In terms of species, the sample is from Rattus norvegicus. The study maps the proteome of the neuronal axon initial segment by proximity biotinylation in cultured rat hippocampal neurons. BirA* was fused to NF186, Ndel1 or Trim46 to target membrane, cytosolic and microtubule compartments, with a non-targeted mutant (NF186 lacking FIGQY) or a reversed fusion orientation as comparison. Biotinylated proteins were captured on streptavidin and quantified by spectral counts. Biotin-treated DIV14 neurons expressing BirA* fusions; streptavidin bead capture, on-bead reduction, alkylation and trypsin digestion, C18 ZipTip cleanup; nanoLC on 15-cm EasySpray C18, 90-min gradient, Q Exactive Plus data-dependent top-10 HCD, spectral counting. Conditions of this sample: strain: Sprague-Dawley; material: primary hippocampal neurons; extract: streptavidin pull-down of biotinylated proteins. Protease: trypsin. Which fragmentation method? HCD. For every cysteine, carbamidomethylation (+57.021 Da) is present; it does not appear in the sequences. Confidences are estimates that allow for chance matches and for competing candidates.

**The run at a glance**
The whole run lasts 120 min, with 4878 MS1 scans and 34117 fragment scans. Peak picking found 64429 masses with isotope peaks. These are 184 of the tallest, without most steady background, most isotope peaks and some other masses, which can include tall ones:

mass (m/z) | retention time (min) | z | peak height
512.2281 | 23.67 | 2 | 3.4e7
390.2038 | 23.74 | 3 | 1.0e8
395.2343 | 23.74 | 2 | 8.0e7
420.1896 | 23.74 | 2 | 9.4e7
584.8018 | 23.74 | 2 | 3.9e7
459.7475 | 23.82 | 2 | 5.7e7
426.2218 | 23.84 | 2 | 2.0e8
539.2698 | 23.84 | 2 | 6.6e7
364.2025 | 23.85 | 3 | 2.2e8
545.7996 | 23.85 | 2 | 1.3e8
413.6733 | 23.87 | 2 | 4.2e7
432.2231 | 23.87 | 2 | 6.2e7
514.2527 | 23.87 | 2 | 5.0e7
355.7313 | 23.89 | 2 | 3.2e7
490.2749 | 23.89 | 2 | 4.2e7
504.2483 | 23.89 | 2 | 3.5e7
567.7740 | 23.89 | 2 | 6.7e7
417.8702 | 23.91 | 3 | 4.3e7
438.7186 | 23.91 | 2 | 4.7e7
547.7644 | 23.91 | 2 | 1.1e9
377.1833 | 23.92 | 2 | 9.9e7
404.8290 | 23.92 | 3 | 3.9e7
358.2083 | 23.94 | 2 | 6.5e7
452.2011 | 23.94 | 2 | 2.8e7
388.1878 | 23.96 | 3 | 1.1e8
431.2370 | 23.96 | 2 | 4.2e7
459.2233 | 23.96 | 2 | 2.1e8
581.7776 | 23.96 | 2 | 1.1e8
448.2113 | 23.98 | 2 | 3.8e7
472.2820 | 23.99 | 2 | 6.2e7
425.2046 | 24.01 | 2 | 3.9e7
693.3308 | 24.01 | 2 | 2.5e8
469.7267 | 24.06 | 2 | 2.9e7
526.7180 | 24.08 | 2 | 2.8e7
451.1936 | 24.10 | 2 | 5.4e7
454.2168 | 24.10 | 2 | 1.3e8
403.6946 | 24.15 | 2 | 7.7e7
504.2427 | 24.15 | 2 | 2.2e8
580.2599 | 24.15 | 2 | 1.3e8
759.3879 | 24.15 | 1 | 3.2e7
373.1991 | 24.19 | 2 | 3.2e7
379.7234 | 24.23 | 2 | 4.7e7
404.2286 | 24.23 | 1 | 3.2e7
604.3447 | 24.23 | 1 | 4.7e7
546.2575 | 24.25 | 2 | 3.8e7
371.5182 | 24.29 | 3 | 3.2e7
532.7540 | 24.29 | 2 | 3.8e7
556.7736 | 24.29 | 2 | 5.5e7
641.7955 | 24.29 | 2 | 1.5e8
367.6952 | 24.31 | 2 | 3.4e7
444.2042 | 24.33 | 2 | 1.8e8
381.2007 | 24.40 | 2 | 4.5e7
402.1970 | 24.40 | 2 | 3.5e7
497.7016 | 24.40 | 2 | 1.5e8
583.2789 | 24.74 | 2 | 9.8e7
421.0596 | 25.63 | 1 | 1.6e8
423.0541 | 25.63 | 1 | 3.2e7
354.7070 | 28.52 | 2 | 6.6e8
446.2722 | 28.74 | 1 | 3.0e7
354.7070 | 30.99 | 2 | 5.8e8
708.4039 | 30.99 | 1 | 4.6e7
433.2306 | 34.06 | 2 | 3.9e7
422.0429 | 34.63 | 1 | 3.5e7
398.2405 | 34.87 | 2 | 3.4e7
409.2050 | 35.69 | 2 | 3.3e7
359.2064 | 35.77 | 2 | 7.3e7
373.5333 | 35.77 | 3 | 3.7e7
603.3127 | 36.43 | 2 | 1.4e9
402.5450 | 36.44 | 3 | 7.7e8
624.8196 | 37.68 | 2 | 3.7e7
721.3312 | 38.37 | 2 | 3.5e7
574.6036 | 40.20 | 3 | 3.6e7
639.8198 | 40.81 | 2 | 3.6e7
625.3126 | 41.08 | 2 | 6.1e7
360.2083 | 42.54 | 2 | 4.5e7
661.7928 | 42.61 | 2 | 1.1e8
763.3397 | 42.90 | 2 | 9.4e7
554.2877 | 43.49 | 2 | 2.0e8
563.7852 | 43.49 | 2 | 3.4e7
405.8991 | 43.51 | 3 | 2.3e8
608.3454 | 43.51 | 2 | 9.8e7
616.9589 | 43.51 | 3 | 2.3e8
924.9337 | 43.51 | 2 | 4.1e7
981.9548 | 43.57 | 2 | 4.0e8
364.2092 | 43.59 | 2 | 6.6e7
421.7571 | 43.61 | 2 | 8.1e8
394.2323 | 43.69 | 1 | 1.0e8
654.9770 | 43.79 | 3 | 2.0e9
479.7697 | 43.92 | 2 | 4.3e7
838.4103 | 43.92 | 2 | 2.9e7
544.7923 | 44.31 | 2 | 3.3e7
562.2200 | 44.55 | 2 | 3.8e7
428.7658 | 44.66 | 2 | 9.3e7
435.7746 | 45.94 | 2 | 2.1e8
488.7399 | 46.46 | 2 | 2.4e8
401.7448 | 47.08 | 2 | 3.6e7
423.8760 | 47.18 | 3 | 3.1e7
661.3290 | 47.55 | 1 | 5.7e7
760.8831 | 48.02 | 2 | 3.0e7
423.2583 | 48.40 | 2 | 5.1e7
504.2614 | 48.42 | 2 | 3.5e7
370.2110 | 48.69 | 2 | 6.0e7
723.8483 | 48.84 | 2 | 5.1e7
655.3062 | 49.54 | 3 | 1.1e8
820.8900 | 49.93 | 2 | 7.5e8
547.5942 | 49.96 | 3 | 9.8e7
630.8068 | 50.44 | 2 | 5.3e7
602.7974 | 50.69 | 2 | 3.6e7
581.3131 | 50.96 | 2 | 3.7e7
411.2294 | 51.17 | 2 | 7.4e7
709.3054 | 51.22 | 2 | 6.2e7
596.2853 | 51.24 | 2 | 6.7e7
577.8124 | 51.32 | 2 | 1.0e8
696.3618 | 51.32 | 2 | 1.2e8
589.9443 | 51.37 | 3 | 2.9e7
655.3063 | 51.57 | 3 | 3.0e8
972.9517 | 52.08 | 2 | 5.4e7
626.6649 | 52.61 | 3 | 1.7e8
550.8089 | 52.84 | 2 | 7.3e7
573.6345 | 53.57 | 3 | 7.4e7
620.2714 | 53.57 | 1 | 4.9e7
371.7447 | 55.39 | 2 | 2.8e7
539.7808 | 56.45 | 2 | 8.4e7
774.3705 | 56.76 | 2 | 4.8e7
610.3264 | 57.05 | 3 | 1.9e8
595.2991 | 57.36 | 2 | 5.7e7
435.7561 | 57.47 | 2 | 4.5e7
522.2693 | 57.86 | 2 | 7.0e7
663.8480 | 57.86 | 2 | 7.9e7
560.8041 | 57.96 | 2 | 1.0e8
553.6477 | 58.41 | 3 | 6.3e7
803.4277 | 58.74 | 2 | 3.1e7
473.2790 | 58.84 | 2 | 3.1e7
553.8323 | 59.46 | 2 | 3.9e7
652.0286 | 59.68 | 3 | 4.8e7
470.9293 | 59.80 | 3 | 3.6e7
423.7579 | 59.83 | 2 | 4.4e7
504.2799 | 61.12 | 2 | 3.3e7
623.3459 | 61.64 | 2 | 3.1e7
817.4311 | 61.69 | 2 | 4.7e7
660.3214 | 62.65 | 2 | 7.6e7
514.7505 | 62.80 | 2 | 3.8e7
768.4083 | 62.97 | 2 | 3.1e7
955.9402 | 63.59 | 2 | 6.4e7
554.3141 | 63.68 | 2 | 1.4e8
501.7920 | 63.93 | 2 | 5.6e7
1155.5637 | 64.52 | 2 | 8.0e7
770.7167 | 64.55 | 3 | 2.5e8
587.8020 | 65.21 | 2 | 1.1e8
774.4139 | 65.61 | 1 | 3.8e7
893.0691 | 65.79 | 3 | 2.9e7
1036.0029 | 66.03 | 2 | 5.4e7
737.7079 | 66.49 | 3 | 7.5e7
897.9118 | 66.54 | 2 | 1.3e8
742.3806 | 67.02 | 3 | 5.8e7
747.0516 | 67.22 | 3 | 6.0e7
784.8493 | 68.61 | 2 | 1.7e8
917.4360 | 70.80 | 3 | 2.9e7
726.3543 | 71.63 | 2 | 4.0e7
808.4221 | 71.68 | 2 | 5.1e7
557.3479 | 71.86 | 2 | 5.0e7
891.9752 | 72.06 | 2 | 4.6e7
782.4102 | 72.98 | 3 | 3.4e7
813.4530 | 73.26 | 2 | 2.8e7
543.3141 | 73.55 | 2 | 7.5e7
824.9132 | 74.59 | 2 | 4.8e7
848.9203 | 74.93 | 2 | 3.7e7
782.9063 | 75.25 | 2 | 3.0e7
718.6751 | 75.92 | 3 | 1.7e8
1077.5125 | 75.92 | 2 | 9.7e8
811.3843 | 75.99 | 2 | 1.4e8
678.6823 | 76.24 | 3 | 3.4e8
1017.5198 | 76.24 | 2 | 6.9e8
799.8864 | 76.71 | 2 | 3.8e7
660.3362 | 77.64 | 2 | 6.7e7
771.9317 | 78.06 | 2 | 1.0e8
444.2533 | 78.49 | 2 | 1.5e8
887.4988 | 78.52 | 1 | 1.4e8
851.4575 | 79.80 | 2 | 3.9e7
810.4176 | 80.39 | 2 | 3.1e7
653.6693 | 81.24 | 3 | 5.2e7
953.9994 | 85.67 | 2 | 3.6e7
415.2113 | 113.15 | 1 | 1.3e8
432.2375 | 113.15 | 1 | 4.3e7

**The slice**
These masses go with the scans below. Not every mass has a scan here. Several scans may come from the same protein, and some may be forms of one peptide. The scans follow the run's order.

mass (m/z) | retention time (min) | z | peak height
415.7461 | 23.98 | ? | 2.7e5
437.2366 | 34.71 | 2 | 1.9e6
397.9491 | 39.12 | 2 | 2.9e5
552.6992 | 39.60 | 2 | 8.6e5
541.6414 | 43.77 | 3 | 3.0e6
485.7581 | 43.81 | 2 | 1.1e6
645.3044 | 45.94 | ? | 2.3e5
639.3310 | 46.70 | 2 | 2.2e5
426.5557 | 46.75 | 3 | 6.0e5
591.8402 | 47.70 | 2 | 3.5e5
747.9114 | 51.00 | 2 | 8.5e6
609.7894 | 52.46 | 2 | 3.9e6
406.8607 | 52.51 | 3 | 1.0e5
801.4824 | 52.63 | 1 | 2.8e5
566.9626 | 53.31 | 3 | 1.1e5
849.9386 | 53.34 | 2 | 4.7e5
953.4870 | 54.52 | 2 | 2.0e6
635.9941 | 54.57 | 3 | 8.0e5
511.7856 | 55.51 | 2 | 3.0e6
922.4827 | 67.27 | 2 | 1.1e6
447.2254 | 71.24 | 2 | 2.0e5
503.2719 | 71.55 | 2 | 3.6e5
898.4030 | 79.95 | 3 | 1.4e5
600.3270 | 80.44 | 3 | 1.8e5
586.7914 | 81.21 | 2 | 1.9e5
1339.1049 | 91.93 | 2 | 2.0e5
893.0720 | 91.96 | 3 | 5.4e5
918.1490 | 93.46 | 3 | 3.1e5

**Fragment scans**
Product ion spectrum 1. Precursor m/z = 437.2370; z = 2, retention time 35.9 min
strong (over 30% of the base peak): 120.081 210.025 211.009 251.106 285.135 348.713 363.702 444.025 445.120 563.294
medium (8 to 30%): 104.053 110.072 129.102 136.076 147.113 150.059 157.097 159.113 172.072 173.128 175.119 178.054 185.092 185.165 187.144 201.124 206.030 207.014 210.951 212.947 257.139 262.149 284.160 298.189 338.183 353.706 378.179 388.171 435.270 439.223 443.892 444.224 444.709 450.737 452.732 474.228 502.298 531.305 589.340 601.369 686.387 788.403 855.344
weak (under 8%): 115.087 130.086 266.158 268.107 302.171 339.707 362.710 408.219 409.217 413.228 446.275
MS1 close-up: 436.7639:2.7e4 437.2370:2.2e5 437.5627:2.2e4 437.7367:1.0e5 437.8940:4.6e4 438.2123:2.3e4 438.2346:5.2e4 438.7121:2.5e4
Annotation: Imm-M at 104.053; Imm-H at 110.072; Imm-F at 120.081; y1 at 150.059; y2 at 251.106; a2 at 257.139; b2 at 285.135; b6-18^2 at 353.706; b6^2 at 362.710; y6^2 at 363.702; b3 at 413.228; y5 at 589.340
Best match: FHKPITM, 95%

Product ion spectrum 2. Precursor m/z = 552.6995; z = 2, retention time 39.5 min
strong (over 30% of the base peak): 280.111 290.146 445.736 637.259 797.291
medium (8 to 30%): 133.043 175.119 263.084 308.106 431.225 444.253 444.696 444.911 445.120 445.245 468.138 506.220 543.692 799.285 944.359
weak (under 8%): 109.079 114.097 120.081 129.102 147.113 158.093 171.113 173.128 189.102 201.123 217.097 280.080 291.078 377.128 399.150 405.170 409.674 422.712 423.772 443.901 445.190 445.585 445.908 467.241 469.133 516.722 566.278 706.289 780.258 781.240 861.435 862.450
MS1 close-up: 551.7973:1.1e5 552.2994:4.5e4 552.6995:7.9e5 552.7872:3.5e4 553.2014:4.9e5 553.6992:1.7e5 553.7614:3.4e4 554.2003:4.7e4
Annotation: Imm-F at 120.081; a1 at 133.043; y1-17 at 158.093; y1 at 175.119; a2 at 280.111; y2 at 290.146; b2 at 308.106; y6^2 at 399.150; y3 at 405.170; b3 at 468.138; y4 at 506.220; p-18^2 at 543.692; y5 at 637.259; y6-17 at 780.258; y6 at 797.291; y7 at 944.359
Best match: CFCMTDDR, 99%

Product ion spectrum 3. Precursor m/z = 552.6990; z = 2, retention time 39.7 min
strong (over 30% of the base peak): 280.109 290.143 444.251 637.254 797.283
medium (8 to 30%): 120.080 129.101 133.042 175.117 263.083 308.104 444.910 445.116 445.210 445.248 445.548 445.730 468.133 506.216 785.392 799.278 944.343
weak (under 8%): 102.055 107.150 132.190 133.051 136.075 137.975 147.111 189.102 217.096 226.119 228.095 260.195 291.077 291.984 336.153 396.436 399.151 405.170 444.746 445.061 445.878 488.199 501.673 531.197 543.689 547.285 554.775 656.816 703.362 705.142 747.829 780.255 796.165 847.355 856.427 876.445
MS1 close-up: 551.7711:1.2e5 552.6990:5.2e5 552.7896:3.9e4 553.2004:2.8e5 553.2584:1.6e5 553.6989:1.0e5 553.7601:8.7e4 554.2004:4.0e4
The same precursor as scan 2 and at about the same time. Shared peaks include scan 2's y1, y2, y3, y4, y5, y6, y6^2 and y7.
Annotation: Imm-F at 120.080; a1 at 133.042; y1 at 175.117; a2 at 280.109; y2 at 290.143; b2 at 308.104; y6^2 at 399.151; y3 at 405.170; b3 at 468.133; y4-18 at 488.199; y4 at 506.216; p-18^2 at 543.689; y5 at 637.254; y6-17 at 780.255; y6 at 797.283; y7 at 944.343
Best match: CFCMTDDR, 99%

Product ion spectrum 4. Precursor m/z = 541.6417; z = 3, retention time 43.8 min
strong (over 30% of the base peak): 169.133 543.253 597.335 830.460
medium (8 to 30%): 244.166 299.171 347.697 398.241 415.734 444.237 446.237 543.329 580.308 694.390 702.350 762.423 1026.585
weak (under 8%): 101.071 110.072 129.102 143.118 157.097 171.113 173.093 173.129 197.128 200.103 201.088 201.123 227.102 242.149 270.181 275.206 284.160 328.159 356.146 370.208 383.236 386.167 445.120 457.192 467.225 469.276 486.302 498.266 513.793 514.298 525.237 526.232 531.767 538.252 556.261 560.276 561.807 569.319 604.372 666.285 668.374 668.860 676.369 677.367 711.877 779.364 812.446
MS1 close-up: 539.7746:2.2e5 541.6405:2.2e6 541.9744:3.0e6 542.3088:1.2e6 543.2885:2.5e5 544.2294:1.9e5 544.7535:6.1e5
Annotation: Imm-Q at 101.071; a2 at 129.102; GL-28 internal at 143.118; b2 at 157.097; PV-28 internal at 169.133; GL internal at 171.113; TV-28 internal at 173.129; PV internal at 197.128; QA internal at 200.103; TV internal at 201.123; PE internal at 227.102; LQ internal at 242.149; b3 at 270.181; y2 at 275.206; GLQ internal at 299.171; QAQ internal at 328.159; PEE internal at 356.146; GLQA internal at 370.208; b4 at 398.241; y7^2 at 415.734; PEET internal at 457.192; b5 at 469.276; y9^2 at 513.793; y9^2+i at 514.298; PEETV internal at 556.261; y10-17^2 at 569.319; b6-17 at 580.308; b6 at 597.335; y5 at 604.372; y12-18^2 at 668.374; y12-17^2 at 668.860; b7-18 at 676.369; y12^2 at 677.367; b7 at 694.390; y14^2 at 762.423; y7-18 at 812.446; y7 at 830.460; y9 at 1026.585
Best match: VGLQAQPVPEETVKK, 99%

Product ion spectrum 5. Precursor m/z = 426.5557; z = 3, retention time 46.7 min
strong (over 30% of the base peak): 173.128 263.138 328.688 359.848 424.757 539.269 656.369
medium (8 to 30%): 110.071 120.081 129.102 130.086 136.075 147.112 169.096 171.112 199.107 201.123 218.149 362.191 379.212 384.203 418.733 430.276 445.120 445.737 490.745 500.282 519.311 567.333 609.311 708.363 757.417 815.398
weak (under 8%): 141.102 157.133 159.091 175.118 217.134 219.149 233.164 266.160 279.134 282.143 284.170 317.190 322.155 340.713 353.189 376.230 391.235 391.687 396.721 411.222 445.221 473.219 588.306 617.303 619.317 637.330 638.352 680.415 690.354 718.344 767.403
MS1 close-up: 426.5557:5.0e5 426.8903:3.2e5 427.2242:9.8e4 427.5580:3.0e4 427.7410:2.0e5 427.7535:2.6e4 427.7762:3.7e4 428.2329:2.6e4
Annotation: Imm-H at 110.071; Imm-F at 120.081; Imm-Y at 136.075; a2 at 173.128; b2 at 201.123; y2 at 263.138; SHK internal at 353.189; y9^3 at 359.848; y3 at 391.235; y8^2 at 490.745; y9^2 at 539.269
Best match: SLPTTYSHKPF, 50%

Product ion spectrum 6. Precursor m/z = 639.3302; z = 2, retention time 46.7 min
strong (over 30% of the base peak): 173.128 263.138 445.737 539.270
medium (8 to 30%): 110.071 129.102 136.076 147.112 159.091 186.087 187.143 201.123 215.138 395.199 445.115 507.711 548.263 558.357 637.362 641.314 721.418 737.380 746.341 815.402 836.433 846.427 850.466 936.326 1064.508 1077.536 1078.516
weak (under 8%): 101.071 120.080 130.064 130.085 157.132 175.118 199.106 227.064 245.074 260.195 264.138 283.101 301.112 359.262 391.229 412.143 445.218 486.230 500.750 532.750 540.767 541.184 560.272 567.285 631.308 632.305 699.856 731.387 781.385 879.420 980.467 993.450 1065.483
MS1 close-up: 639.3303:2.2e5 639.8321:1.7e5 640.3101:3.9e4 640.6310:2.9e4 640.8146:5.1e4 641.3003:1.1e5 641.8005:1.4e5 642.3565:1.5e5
Annotation: Imm-H at 110.071; Imm-F at 120.080; Imm-Y at 136.076; a2 at 173.128; b2 at 201.123; y2 at 263.138; y3 at 391.229; y9^2 at 539.270; y7 at 879.420; y8 at 980.467; y9 at 1077.536
Best match: SLPTTYSHKPF, 98%

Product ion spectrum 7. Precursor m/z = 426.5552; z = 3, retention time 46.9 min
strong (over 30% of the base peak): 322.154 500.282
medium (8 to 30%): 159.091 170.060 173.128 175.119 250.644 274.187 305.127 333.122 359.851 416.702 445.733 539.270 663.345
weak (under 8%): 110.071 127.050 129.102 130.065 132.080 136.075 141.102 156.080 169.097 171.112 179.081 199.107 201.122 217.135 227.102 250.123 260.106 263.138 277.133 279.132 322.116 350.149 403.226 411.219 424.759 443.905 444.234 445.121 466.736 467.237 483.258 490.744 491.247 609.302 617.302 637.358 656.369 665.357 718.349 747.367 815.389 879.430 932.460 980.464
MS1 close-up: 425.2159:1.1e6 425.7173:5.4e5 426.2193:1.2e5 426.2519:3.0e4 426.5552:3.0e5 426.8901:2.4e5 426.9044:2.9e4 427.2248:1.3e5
Same neutral mass as scan 6, in a different charge state and at about the same time. Recurring here: scan 6's b2, y2, y7 and y9^2.
Annotation: Imm-H at 110.071; Imm-Y at 136.075; a2 at 173.128; b2 at 201.122; y2 at 263.138; y9^3 at 359.851; y8^2 at 490.744; y8^2+i at 491.247; y9^2 at 539.270; y7 at 879.430
Best match: SLPTTYSHKPF, 75%

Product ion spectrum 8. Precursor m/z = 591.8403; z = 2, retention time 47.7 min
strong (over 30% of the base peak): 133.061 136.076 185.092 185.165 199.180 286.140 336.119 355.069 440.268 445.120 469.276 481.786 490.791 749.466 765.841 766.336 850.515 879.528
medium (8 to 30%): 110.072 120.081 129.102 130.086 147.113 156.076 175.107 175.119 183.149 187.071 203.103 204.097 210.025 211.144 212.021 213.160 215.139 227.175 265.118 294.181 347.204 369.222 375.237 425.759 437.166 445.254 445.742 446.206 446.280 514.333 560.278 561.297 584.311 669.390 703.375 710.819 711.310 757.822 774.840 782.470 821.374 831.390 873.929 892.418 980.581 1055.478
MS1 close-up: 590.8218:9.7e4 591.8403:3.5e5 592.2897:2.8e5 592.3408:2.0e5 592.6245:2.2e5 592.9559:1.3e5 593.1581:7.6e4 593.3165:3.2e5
Annotation: y1-18 at 129.102; y1-17 at 130.086; y1 at 147.113; a2 at 175.107; b2-18 at 185.092; b2 at 203.103; b3-18 at 286.140; y9^2 at 440.268; y5 at 469.276; y10-18^2 at 481.786; y10^2 at 490.791; y7 at 669.390; y8 at 782.470; y9 at 879.528; y10 at 980.581
Best match: TTTPITVPGPAK, 50%; else TTTPLTVPGPAK, 50%

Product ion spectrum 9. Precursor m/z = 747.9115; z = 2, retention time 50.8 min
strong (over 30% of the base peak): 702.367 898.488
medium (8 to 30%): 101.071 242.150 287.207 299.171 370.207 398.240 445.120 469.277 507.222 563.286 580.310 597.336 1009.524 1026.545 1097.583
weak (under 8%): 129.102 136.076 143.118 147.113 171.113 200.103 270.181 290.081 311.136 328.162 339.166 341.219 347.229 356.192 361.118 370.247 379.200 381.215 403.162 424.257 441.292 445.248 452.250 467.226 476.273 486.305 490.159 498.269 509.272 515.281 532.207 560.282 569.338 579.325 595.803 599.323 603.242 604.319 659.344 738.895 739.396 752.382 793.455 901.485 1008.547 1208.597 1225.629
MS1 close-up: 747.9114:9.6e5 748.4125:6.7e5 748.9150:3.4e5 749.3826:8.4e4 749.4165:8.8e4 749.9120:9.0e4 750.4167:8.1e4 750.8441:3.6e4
Relative to scan 4, this peptide measures about 128.09 Da lighter. Shared peaks include scan 4's b3, b4, b5 and b6. Moved by the same mass: scan 4's y2 to 147.113 (y1 here), y5 to 476.273 (y4 here), y7 to 702.367 (y6 here), y9 to 898.488 (y8 here).
Annotation: Imm-Q at 101.071; a2 at 129.102; GL-28 internal at 143.118; y1 at 147.113; GL internal at 171.113; QA internal at 200.103; LQ internal at 242.150; b3 at 270.181; GLQ internal at 299.171; QAQ internal at 328.162; y3 at 347.229; GLQA internal at 370.207; a4 at 370.247; b4-17 at 381.215; b4 at 398.240; b5-17 at 452.250; b5 at 469.277; y4 at 476.273; a6 at 569.338; b6-18 at 579.325; b6-17 at 580.310; b6 at 597.336; y11-18^2 at 604.319; y6 at 702.367; p-17^2 at 739.396; b8 at 793.455; y8 at 898.488; y9-17 at 1009.524; y9 at 1026.545; y10 at 1097.583
Best match: VGLQAQPVPEETVK, 99%

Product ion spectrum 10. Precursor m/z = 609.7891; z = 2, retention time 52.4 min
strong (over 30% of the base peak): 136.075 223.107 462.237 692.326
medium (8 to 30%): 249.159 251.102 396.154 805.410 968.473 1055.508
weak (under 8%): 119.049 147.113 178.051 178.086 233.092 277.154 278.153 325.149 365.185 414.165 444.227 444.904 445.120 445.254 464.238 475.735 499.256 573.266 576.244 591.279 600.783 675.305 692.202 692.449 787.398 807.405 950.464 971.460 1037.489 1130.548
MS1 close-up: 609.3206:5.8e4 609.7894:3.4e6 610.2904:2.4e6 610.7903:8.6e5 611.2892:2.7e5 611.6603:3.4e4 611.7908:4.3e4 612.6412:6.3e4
Annotation: Imm-Y at 136.075; y1 at 147.113; a2 at 223.107; b2-18 at 233.092; YL-28 internal at 249.159; b2 at 251.102; YL internal at 277.154; y2 at 278.153; y3 at 365.185; b3-18 at 396.154; b3 at 414.165; y4-18 at 444.227; y4 at 462.237; y8-18^2 at 475.735; y5-18 at 573.266; y5 at 591.279; p-18^2 at 600.783; y6-17 at 675.305; y6 at 692.326; y7-18 at 787.398; y7 at 805.410; y8-18 at 950.464; y8 at 968.473; y9-18 at 1037.489; y9 at 1055.508
Best match: YSYLTEPSMK, 99%

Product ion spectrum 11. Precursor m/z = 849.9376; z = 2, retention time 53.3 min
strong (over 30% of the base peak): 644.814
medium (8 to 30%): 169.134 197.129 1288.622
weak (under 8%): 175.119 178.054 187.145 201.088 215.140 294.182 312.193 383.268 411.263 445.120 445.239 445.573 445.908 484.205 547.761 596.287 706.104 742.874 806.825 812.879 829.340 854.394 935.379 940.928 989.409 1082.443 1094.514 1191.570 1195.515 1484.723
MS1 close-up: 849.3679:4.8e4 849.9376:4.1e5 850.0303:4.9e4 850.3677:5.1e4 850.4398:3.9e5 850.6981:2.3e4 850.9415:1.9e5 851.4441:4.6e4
Annotation: a2 at 187.145; b2-18 at 197.129; b2 at 215.140; b3-18 at 294.182; b3 at 312.193; a4 at 383.268; b4 at 411.263; y11^2 at 547.761; y12^2 at 596.287; y13^2 at 644.814; y15^2 at 742.874; y11 at 1094.514; y12 at 1191.570; y13 at 1288.622
Best match: TIPVPPPSGEGVSNGYK, 90%

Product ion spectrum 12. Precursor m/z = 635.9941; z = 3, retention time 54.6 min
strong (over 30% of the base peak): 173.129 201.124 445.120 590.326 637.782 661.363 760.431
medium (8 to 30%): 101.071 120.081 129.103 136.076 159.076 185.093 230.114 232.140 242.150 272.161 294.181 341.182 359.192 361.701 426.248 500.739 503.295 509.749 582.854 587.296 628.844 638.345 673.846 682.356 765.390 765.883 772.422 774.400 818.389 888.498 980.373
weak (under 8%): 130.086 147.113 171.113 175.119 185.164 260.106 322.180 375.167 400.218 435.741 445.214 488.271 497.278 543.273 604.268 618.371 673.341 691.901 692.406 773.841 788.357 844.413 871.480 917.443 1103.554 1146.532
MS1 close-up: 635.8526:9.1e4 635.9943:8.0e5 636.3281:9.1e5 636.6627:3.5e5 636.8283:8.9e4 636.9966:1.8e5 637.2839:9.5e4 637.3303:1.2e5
Annotation: Imm-Q at 101.071; Imm-Y at 136.076; AS internal at 159.076; VA internal at 171.113; a2 at 173.129; y1 at 175.119; SP internal at 185.093; b2 at 201.124; TQ internal at 230.114; y2 at 232.140; b3 at 272.161; y7-18^2 at 322.180; b4-18 at 341.182; b4 at 359.192; PYN internal at 375.167; TQVA internal at 400.218; y9-18^2 at 435.741; y5 at 503.295; b6 at 543.273; y6 at 590.326; y7 at 661.363; y13-18^2 at 673.341; y13-17^2 at 673.846; y13^2 at 682.356; y8 at 760.431; y15-18^2 at 765.390; y15-17^2 at 765.883; y15^2 at 774.400; y17-18^2 at 844.413; y9 at 888.498; b9 at 917.443; b11 at 1146.532
Best match: TVASPSPYNTQVASGTLGR, 99%

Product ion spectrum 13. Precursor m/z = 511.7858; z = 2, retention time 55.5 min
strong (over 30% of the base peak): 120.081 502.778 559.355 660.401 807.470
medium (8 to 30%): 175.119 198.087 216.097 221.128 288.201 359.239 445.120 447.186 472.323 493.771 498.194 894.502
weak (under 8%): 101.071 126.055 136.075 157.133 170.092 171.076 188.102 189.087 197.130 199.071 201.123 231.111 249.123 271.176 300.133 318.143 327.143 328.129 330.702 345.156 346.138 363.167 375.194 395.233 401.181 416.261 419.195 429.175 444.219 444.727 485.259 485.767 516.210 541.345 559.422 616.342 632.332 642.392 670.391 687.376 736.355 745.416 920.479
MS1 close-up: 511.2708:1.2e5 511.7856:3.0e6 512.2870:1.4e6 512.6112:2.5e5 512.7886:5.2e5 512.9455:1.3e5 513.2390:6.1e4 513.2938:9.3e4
Annotation: a1 at 101.071; Imm-F at 120.081; TS-18 internal at 171.076; y1 at 175.119; a2 at 188.102; TS internal at 189.087; b2-18 at 198.087; b2-17 at 199.071; SL internal at 201.123; b2 at 216.097; FT-28 internal at 221.128; FT-18 internal at 231.111; FT internal at 249.123; y2-17 at 271.176; y2 at 288.201; y6^2 at 330.702; b3-18 at 345.156; b3-17 at 346.138; y3 at 359.239; b3 at 363.167; y7-18^2 at 395.233; b4-17 at 447.186; y4 at 472.323; p-18^2 at 502.778; y5-18 at 541.345; y5 at 559.355; y6-18 at 642.392; y6 at 660.401; y7 at 807.470; y8 at 894.502
Best match: QSFTSLALR, 99%

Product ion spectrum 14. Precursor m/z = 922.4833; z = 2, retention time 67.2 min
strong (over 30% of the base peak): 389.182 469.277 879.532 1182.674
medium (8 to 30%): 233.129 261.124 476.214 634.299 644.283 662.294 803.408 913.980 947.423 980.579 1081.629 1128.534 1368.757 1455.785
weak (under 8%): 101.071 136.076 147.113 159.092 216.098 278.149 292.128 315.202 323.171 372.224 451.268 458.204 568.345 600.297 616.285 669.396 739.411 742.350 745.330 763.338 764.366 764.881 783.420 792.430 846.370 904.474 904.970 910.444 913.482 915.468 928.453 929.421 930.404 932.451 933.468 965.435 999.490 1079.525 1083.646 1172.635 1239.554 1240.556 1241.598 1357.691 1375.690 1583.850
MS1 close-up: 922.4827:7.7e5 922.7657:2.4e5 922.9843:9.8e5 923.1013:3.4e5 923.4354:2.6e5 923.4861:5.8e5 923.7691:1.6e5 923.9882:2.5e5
Annotation: Imm-Q at 101.071; Imm-Y at 136.076; y1 at 147.113; Imm-W at 159.092; QS internal at 216.098; a2 at 233.129; b2 at 261.124; YQ internal at 292.128; y3 at 315.202; PGPA internal at 323.171; y4 at 372.224; b3 at 389.182; b4-18 at 458.204; y5 at 469.277; b4 at 476.214; y6 at 568.345; a5 at 634.299; b5-18 at 644.283; b5 at 662.294; y7 at 669.396; b6-18 at 745.330; b6 at 763.338; y15-18^2 at 783.420; y15^2 at 792.430; y9 at 879.532; p-18^2 at 913.482; p-18^2+i at 913.980; b8-18 at 947.423; b8 at 965.435; y10 at 980.579; y11 at 1081.629; y12 at 1182.674; b12-18 at 1357.691; y13 at 1368.757; b12 at 1375.690; y14 at 1455.785; y15 at 1583.850
Best match: PYQSWTTTPITVPGPAK, 50%; else PYQSWTTTPLTVPGPAK, 50%

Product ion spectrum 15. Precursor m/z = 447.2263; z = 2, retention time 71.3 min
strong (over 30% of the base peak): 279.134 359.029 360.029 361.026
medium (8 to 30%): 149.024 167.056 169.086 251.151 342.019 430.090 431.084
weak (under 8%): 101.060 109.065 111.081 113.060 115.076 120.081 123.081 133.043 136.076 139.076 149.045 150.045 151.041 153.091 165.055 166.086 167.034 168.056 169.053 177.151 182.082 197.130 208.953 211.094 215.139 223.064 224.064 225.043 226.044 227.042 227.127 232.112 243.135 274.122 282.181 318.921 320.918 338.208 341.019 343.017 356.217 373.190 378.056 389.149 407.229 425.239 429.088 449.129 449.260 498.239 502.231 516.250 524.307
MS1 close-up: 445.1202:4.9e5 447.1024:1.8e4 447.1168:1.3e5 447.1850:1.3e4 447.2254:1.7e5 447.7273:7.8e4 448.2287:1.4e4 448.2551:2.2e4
Annotation: Imm-C(cam) at 133.043; Imm-Y at 136.076; y1 at 182.082; a2 at 215.139; b2 at 243.135; y2 at 279.134; b3-18 at 338.208; b3 at 356.217; b4-18 at 498.239; b4 at 516.250
Best match: ELICVPY, 35%; else EIICVPY, 35%

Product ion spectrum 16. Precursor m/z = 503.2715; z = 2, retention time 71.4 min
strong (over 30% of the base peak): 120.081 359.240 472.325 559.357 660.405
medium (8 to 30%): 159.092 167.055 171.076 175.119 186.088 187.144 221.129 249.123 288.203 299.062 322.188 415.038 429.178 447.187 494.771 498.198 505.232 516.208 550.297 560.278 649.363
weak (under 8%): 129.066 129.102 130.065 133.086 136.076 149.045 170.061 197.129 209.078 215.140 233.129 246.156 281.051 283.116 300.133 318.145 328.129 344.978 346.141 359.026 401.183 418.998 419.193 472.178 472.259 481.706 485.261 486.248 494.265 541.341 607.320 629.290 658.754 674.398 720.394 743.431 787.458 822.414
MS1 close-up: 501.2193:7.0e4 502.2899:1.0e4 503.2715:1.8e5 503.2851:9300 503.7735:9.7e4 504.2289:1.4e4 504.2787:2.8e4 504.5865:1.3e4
Relative to scan 13, the neutral mass is about 17.03 Da lighter. The peaks in common include that scan's y1, y2, y3, y4, y5 and y6. Moved by the same mass: that scan's b3 to 346.141.
Annotation: Imm-F at 120.081; a2 at 171.076; y1 at 175.119; FT-28 internal at 221.129; FT internal at 249.123; y2 at 288.203; a3 at 318.145; b3-18 at 328.129; b3 at 346.141; y3 at 359.240; a4 at 419.193; b4-18 at 429.178; b4 at 447.187; y4 at 472.325; p-18^2 at 494.265; b5-18 at 516.208; y5-18 at 541.341; y5 at 559.357; b6-18 at 629.290; y6 at 660.405
Best match: (pyro)-QSFTSLALR, 99%

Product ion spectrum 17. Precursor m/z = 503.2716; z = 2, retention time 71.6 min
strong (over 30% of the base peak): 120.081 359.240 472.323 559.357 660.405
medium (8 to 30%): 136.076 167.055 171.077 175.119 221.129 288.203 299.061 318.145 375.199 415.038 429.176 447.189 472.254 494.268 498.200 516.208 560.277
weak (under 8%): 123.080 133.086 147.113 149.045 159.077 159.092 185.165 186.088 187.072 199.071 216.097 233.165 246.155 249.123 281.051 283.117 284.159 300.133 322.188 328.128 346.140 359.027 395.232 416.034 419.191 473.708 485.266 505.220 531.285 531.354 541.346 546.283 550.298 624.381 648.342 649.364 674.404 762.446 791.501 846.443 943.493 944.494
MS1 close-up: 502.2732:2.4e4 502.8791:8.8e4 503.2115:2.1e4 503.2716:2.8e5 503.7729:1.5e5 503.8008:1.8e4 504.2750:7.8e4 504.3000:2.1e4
The same precursor as scan 16 and at about the same time. The peaks in common include that scan's b3, b4, y1, y2, y3, y4, y5 and y6.
Annotation: Imm-F at 120.081; a2 at 171.077; y1 at 175.119; b2 at 199.071; FT-28 internal at 221.129; FT internal at 249.123; y2 at 288.203; a3 at 318.145; b3-18 at 328.128; b3 at 346.140; y3 at 359.240; y7-18^2 at 395.232; a4 at 419.191; b4-18 at 429.176; b4 at 447.189; y4 at 472.323; p-18^2 at 494.268; b5-18 at 516.208; y5-18 at 541.346; y5 at 559.357; y6 at 660.405
Best match: (pyro)-QSFTSLALR, 99%

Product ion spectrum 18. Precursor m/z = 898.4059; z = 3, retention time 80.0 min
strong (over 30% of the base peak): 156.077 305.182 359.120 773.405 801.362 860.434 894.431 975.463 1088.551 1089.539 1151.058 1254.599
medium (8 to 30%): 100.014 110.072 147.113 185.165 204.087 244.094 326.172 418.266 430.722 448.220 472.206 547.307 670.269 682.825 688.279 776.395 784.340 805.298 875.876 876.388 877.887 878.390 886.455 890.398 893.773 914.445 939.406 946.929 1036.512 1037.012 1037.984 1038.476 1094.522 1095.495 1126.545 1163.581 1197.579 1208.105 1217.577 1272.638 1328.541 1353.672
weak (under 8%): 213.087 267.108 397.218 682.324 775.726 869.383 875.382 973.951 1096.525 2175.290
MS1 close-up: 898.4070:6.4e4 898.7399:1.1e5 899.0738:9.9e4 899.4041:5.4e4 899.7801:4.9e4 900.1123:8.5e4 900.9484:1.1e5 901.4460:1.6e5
Annotation: y1 at 147.113; b2 at 244.094; y3 at 305.182; b3 at 359.120; y4 at 418.266; y8^2 at 430.722; b4 at 472.206; y5 at 547.307; b6-18 at 670.269; b6 at 688.279; y7 at 773.405; b7-17 at 784.340; b7 at 801.362; y8 at 860.434; a8 at 886.455; b8 at 914.445; y17^2 at 946.929; y9 at 975.463; y10 at 1088.551; y11 at 1217.577
Best match: NEDLSELLNGM(ox)DEELDSPEELGTK, 99%

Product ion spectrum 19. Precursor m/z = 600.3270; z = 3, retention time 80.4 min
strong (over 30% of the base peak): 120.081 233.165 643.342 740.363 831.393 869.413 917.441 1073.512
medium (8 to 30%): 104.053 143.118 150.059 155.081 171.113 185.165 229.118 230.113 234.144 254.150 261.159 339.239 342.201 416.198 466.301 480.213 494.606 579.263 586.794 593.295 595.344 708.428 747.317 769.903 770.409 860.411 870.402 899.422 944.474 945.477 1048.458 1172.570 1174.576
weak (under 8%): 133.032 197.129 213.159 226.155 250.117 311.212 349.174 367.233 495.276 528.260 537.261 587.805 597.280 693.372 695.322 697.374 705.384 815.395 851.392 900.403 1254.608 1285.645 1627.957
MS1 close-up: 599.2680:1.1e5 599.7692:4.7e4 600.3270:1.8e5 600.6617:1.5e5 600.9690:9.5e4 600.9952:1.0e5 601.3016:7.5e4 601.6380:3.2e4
Annotation: Imm-M at 104.053; Imm-F at 120.081; LG-28 internal at 143.118; GP internal at 155.081; LG internal at 171.113; VI-28 internal at 185.165; PV internal at 197.129; VI internal at 213.159; VE internal at 229.118; a2 at 233.165; GPV internal at 254.150; b2 at 261.159; IVE internal at 342.201; LGPV internal at 367.233; y7^2 at 416.198; y9-18^2 at 528.260; y9^2 at 537.261; y5-18 at 579.263; y10^2 at 586.794; y5 at 597.280; y11^2 at 643.342; y14^2 at 769.903; y14^2+i at 770.409; y7 at 831.393; y8 at 944.474; y8+i at 945.477; y9 at 1073.512; y10 at 1172.570
Best match: FLGPVIVEIPHFGSMR, 90%

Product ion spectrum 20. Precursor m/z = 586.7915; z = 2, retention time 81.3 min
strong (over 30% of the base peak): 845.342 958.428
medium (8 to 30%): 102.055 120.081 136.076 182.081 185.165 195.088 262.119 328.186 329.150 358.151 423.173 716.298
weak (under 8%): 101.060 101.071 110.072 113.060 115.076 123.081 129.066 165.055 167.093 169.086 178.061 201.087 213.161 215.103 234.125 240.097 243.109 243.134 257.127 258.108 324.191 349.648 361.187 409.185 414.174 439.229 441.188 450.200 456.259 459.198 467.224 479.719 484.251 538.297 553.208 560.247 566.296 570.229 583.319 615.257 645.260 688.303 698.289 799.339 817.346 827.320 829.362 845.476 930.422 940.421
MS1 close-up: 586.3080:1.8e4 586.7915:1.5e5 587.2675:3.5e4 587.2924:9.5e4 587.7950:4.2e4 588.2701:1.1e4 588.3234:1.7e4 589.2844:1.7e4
Annotation: Imm-Q at 101.071; Imm-F at 120.081; Imm-Y at 136.076; y1 at 182.081; b3 at 243.109; y2 at 329.150; a5 at 456.259; b5-17 at 467.224; b5 at 484.251; b6-17 at 566.296; b6 at 583.319
Best match: GGQQLVFNFY, 80%

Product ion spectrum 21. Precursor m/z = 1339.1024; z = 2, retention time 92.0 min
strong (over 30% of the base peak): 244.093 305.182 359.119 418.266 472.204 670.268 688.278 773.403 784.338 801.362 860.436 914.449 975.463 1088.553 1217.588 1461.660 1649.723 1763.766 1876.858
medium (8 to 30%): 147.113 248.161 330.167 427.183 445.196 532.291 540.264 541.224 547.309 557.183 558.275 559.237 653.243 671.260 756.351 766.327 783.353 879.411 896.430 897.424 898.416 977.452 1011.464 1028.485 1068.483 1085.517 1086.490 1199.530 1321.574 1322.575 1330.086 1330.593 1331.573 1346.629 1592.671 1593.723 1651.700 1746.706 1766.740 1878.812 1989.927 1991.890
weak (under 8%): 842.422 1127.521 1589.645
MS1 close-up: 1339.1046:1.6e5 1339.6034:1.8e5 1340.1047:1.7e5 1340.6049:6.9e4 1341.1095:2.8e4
Compared with scan 18, this peptide measures about 16.01 Da lighter. The peaks in common include scan 18's y3, y4, y5, y7, y8, y9, y10 and y11.
Annotation: y1 at 147.113; b2 at 244.093; y2 at 248.161; y3 at 305.182; LSE internal at 330.167; b3 at 359.119; y4 at 418.266; EDLS internal at 445.196; b4 at 472.204; b5-18 at 541.224; y5 at 547.309; b5 at 559.237; b6-18 at 670.268; b6 at 688.278; y7 at 773.403; b7-18 at 783.353; b7-17 at 784.338; b7 at 801.362; y8-18 at 842.422; y8 at 860.436; b8-18 at 896.430; b8-17 at 897.424; b8 at 914.449; y9 at 975.463; b9-17 at 1011.464; b9 at 1028.485; b10-17 at 1068.483; b10 at 1085.517; y10 at 1088.553; b11-17 at 1199.530; y11 at 1217.588; p-17^2 at 1330.593; b12 at 1331.573; y12 at 1346.629; y13 at 1461.660; y15 at 1649.723; y16 at 1763.766; y17 at 1876.858; y18 at 1989.927
Best match: NEDLSELLNGMDEELDSPEELGTK, 99%

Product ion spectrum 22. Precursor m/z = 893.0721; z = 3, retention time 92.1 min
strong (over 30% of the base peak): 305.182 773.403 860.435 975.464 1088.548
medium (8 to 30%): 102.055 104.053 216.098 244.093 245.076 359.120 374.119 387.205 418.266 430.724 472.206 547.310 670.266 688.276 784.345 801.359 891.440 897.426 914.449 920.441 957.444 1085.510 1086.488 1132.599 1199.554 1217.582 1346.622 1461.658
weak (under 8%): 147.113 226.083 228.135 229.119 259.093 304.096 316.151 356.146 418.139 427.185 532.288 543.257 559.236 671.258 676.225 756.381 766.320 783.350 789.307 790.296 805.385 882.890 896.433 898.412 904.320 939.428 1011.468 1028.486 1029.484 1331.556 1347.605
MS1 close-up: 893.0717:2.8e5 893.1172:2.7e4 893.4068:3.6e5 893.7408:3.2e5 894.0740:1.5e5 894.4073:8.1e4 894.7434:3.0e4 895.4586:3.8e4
Same neutral mass as scan 21, in a different charge state and at about the same time. Recurring here: that scan's y5, y7, y8, y9, y10, y11, y12 and y13.
Annotation: Imm-E at 102.055; Imm-M at 104.053; y1 at 147.113; a2 at 216.098; b2-18 at 226.083; LN internal at 228.135; DL internal at 229.119; b2 at 244.093; ED internal at 245.076; EE internal at 259.093; GMD internal at 304.096; y3 at 305.182; DLS internal at 316.151; PEE internal at 356.146; b3 at 359.120; DEE internal at 374.119; y7^2 at 387.205; NGMD internal at 418.139; y4 at 418.266; y8^2 at 430.724; b4 at 472.206; y5 at 547.310; b5 at 559.236; b6-18 at 670.266; b6-17 at 671.258; b6 at 688.276; y7-17 at 756.381; y7 at 773.403; b7-18 at 783.350; b7-17 at 784.345; b7 at 801.359; y8 at 860.435; b8-18 at 896.433; b8-17 at 897.426; b8 at 914.449; y9-18 at 957.444; y9 at 975.464; b9-17 at 1011.468; b9 at 1028.486; b9+i at 1029.484; b10 at 1085.510; y10 at 1088.548; y11 at 1217.582; y12 at 1346.622; y13 at 1461.658
Best match: NEDLSELLNGMDEELDSPEELGTK, 99%

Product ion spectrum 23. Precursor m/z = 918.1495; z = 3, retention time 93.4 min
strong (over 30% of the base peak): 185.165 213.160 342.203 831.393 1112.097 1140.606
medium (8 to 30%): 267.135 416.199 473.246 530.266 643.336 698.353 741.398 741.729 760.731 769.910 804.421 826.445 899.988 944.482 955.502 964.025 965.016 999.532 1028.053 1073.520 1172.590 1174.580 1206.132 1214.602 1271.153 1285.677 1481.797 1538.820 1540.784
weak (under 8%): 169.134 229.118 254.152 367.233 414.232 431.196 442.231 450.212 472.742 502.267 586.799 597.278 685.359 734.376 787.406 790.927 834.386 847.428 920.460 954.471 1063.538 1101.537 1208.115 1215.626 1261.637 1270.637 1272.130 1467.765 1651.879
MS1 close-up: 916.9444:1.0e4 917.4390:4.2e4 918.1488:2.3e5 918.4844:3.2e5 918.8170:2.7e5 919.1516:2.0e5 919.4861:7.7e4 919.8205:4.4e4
Relative to scan 19, the neutral mass is about 953.47 Da heavier. Recurring here: that scan's y7, y7^2, y8, y9, y10, y10^2, y11^2 and y14^2. Shifted by that mass: scan 19's b2 to 1214.602 (b12 here).
Annotation: a2 at 185.165; b2 at 213.160; VE internal at 229.118; GPV internal at 254.152; b3 at 342.203; LGPV internal at 367.233; y7^2 at 416.199; y4 at 450.212; y8^2 at 472.742; b4 at 473.246; a5 at 502.267; b5 at 530.266; y10^2 at 586.799; y5 at 597.278; y11^2 at 643.336; b7 at 698.353; y13^2 at 741.398; y14^2 at 769.910; y23^3 at 804.421; y15^2 at 826.445; y7 at 831.393; y24^3 at 847.428; y16^2 at 899.988; y8 at 944.482; b10 at 954.471; y17-17^2 at 955.502; y17^2 at 964.025; y18^2 at 999.532; y19^2 at 1028.053; y9 at 1073.520; b11 at 1101.537; y21^2 at 1112.097; y22^2 at 1140.606; y10 at 1172.590; y23^2 at 1206.132; b12 at 1214.602; b24-17^2 at 1215.626; y24-18^2 at 1261.637; y24^2 at 1270.637; y11 at 1285.677; b15 at 1467.765; y13 at 1481.797; y14 at 1538.820; y15 at 1651.879
Best match: LVEMGPAGAQFLGPVIVEIPHFGSMR, 99%

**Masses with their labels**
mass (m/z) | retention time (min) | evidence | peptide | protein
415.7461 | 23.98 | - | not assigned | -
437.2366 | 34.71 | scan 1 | FHKPITM | Ank3
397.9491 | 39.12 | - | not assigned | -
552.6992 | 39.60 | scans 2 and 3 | CFCMTDDR | Ank3
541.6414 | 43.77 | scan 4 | VGLQAQPVPEETVKK | Ank3
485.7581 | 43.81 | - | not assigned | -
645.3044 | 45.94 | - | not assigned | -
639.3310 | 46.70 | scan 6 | SLPTTYSHKPF | Ank3
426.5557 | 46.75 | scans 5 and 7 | SLPTTYSHKPF (uncertain) | Ank3, if the peptide is right
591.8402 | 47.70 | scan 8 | TTTPITVPGPAK (I or L uncertain) | Ank3
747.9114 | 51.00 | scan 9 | VGLQAQPVPEETVK | Ank3
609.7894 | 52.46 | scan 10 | YSYLTEPSMK | Ank3
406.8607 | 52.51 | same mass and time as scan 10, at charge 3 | YSYLTEPSMK | Ank3
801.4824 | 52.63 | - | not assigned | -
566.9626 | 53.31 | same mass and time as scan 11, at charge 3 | TIPVPPPSGEGVSNGYK | Ank3
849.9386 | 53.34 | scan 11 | TIPVPPPSGEGVSNGYK | Ank3
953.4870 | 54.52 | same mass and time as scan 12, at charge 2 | TVASPSPYNTQVASGTLGR | Ank3
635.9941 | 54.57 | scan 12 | TVASPSPYNTQVASGTLGR | Ank3
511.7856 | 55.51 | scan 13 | QSFTSLALR | Ank3
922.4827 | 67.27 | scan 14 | PYQSWTTTPITVPGPAK (I or L uncertain) | Ank3
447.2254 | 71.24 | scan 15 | ELICVPY (only a guess) | Ank3, if the peptide is right
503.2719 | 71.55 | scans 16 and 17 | (pyro)-QSFTSLALR | Ank3
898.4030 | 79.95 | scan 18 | NEDLSELLNGM(ox)DEELDSPEELGTK | Ank3
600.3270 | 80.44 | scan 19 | FLGPVIVEIPHFGSMR | Ank3
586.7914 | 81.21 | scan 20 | GGQQLVFNFY (uncertain) | Ank3, if the peptide is right
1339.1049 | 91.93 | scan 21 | NEDLSELLNGMDEELDSPEELGTK | Ank3
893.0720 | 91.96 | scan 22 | NEDLSELLNGMDEELDSPEELGTK | Ank3
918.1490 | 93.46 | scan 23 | LVEMGPAGAQFLGPVIVEIPHFGSMR | Ank3

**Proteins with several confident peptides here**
- Scans 1, 2, 3, 4, 6, 8, 9, 10, 11, 12, 13, 14, 16, 17, 18, 19, 21, 22 and 23: 14 peptides of Ankyrin 3 (Ank3, A0ABK0M8U1). These scans cover residues 1007-1032, 1058-1081, 1138-1152, 1173-1196, 1291-1298, 1419-1427, 1430-1439, 1450-1460, 1465-1481 and 1544-1562 of its 4292 residues. Scans 5, 7, 15 and 20 may belong here too.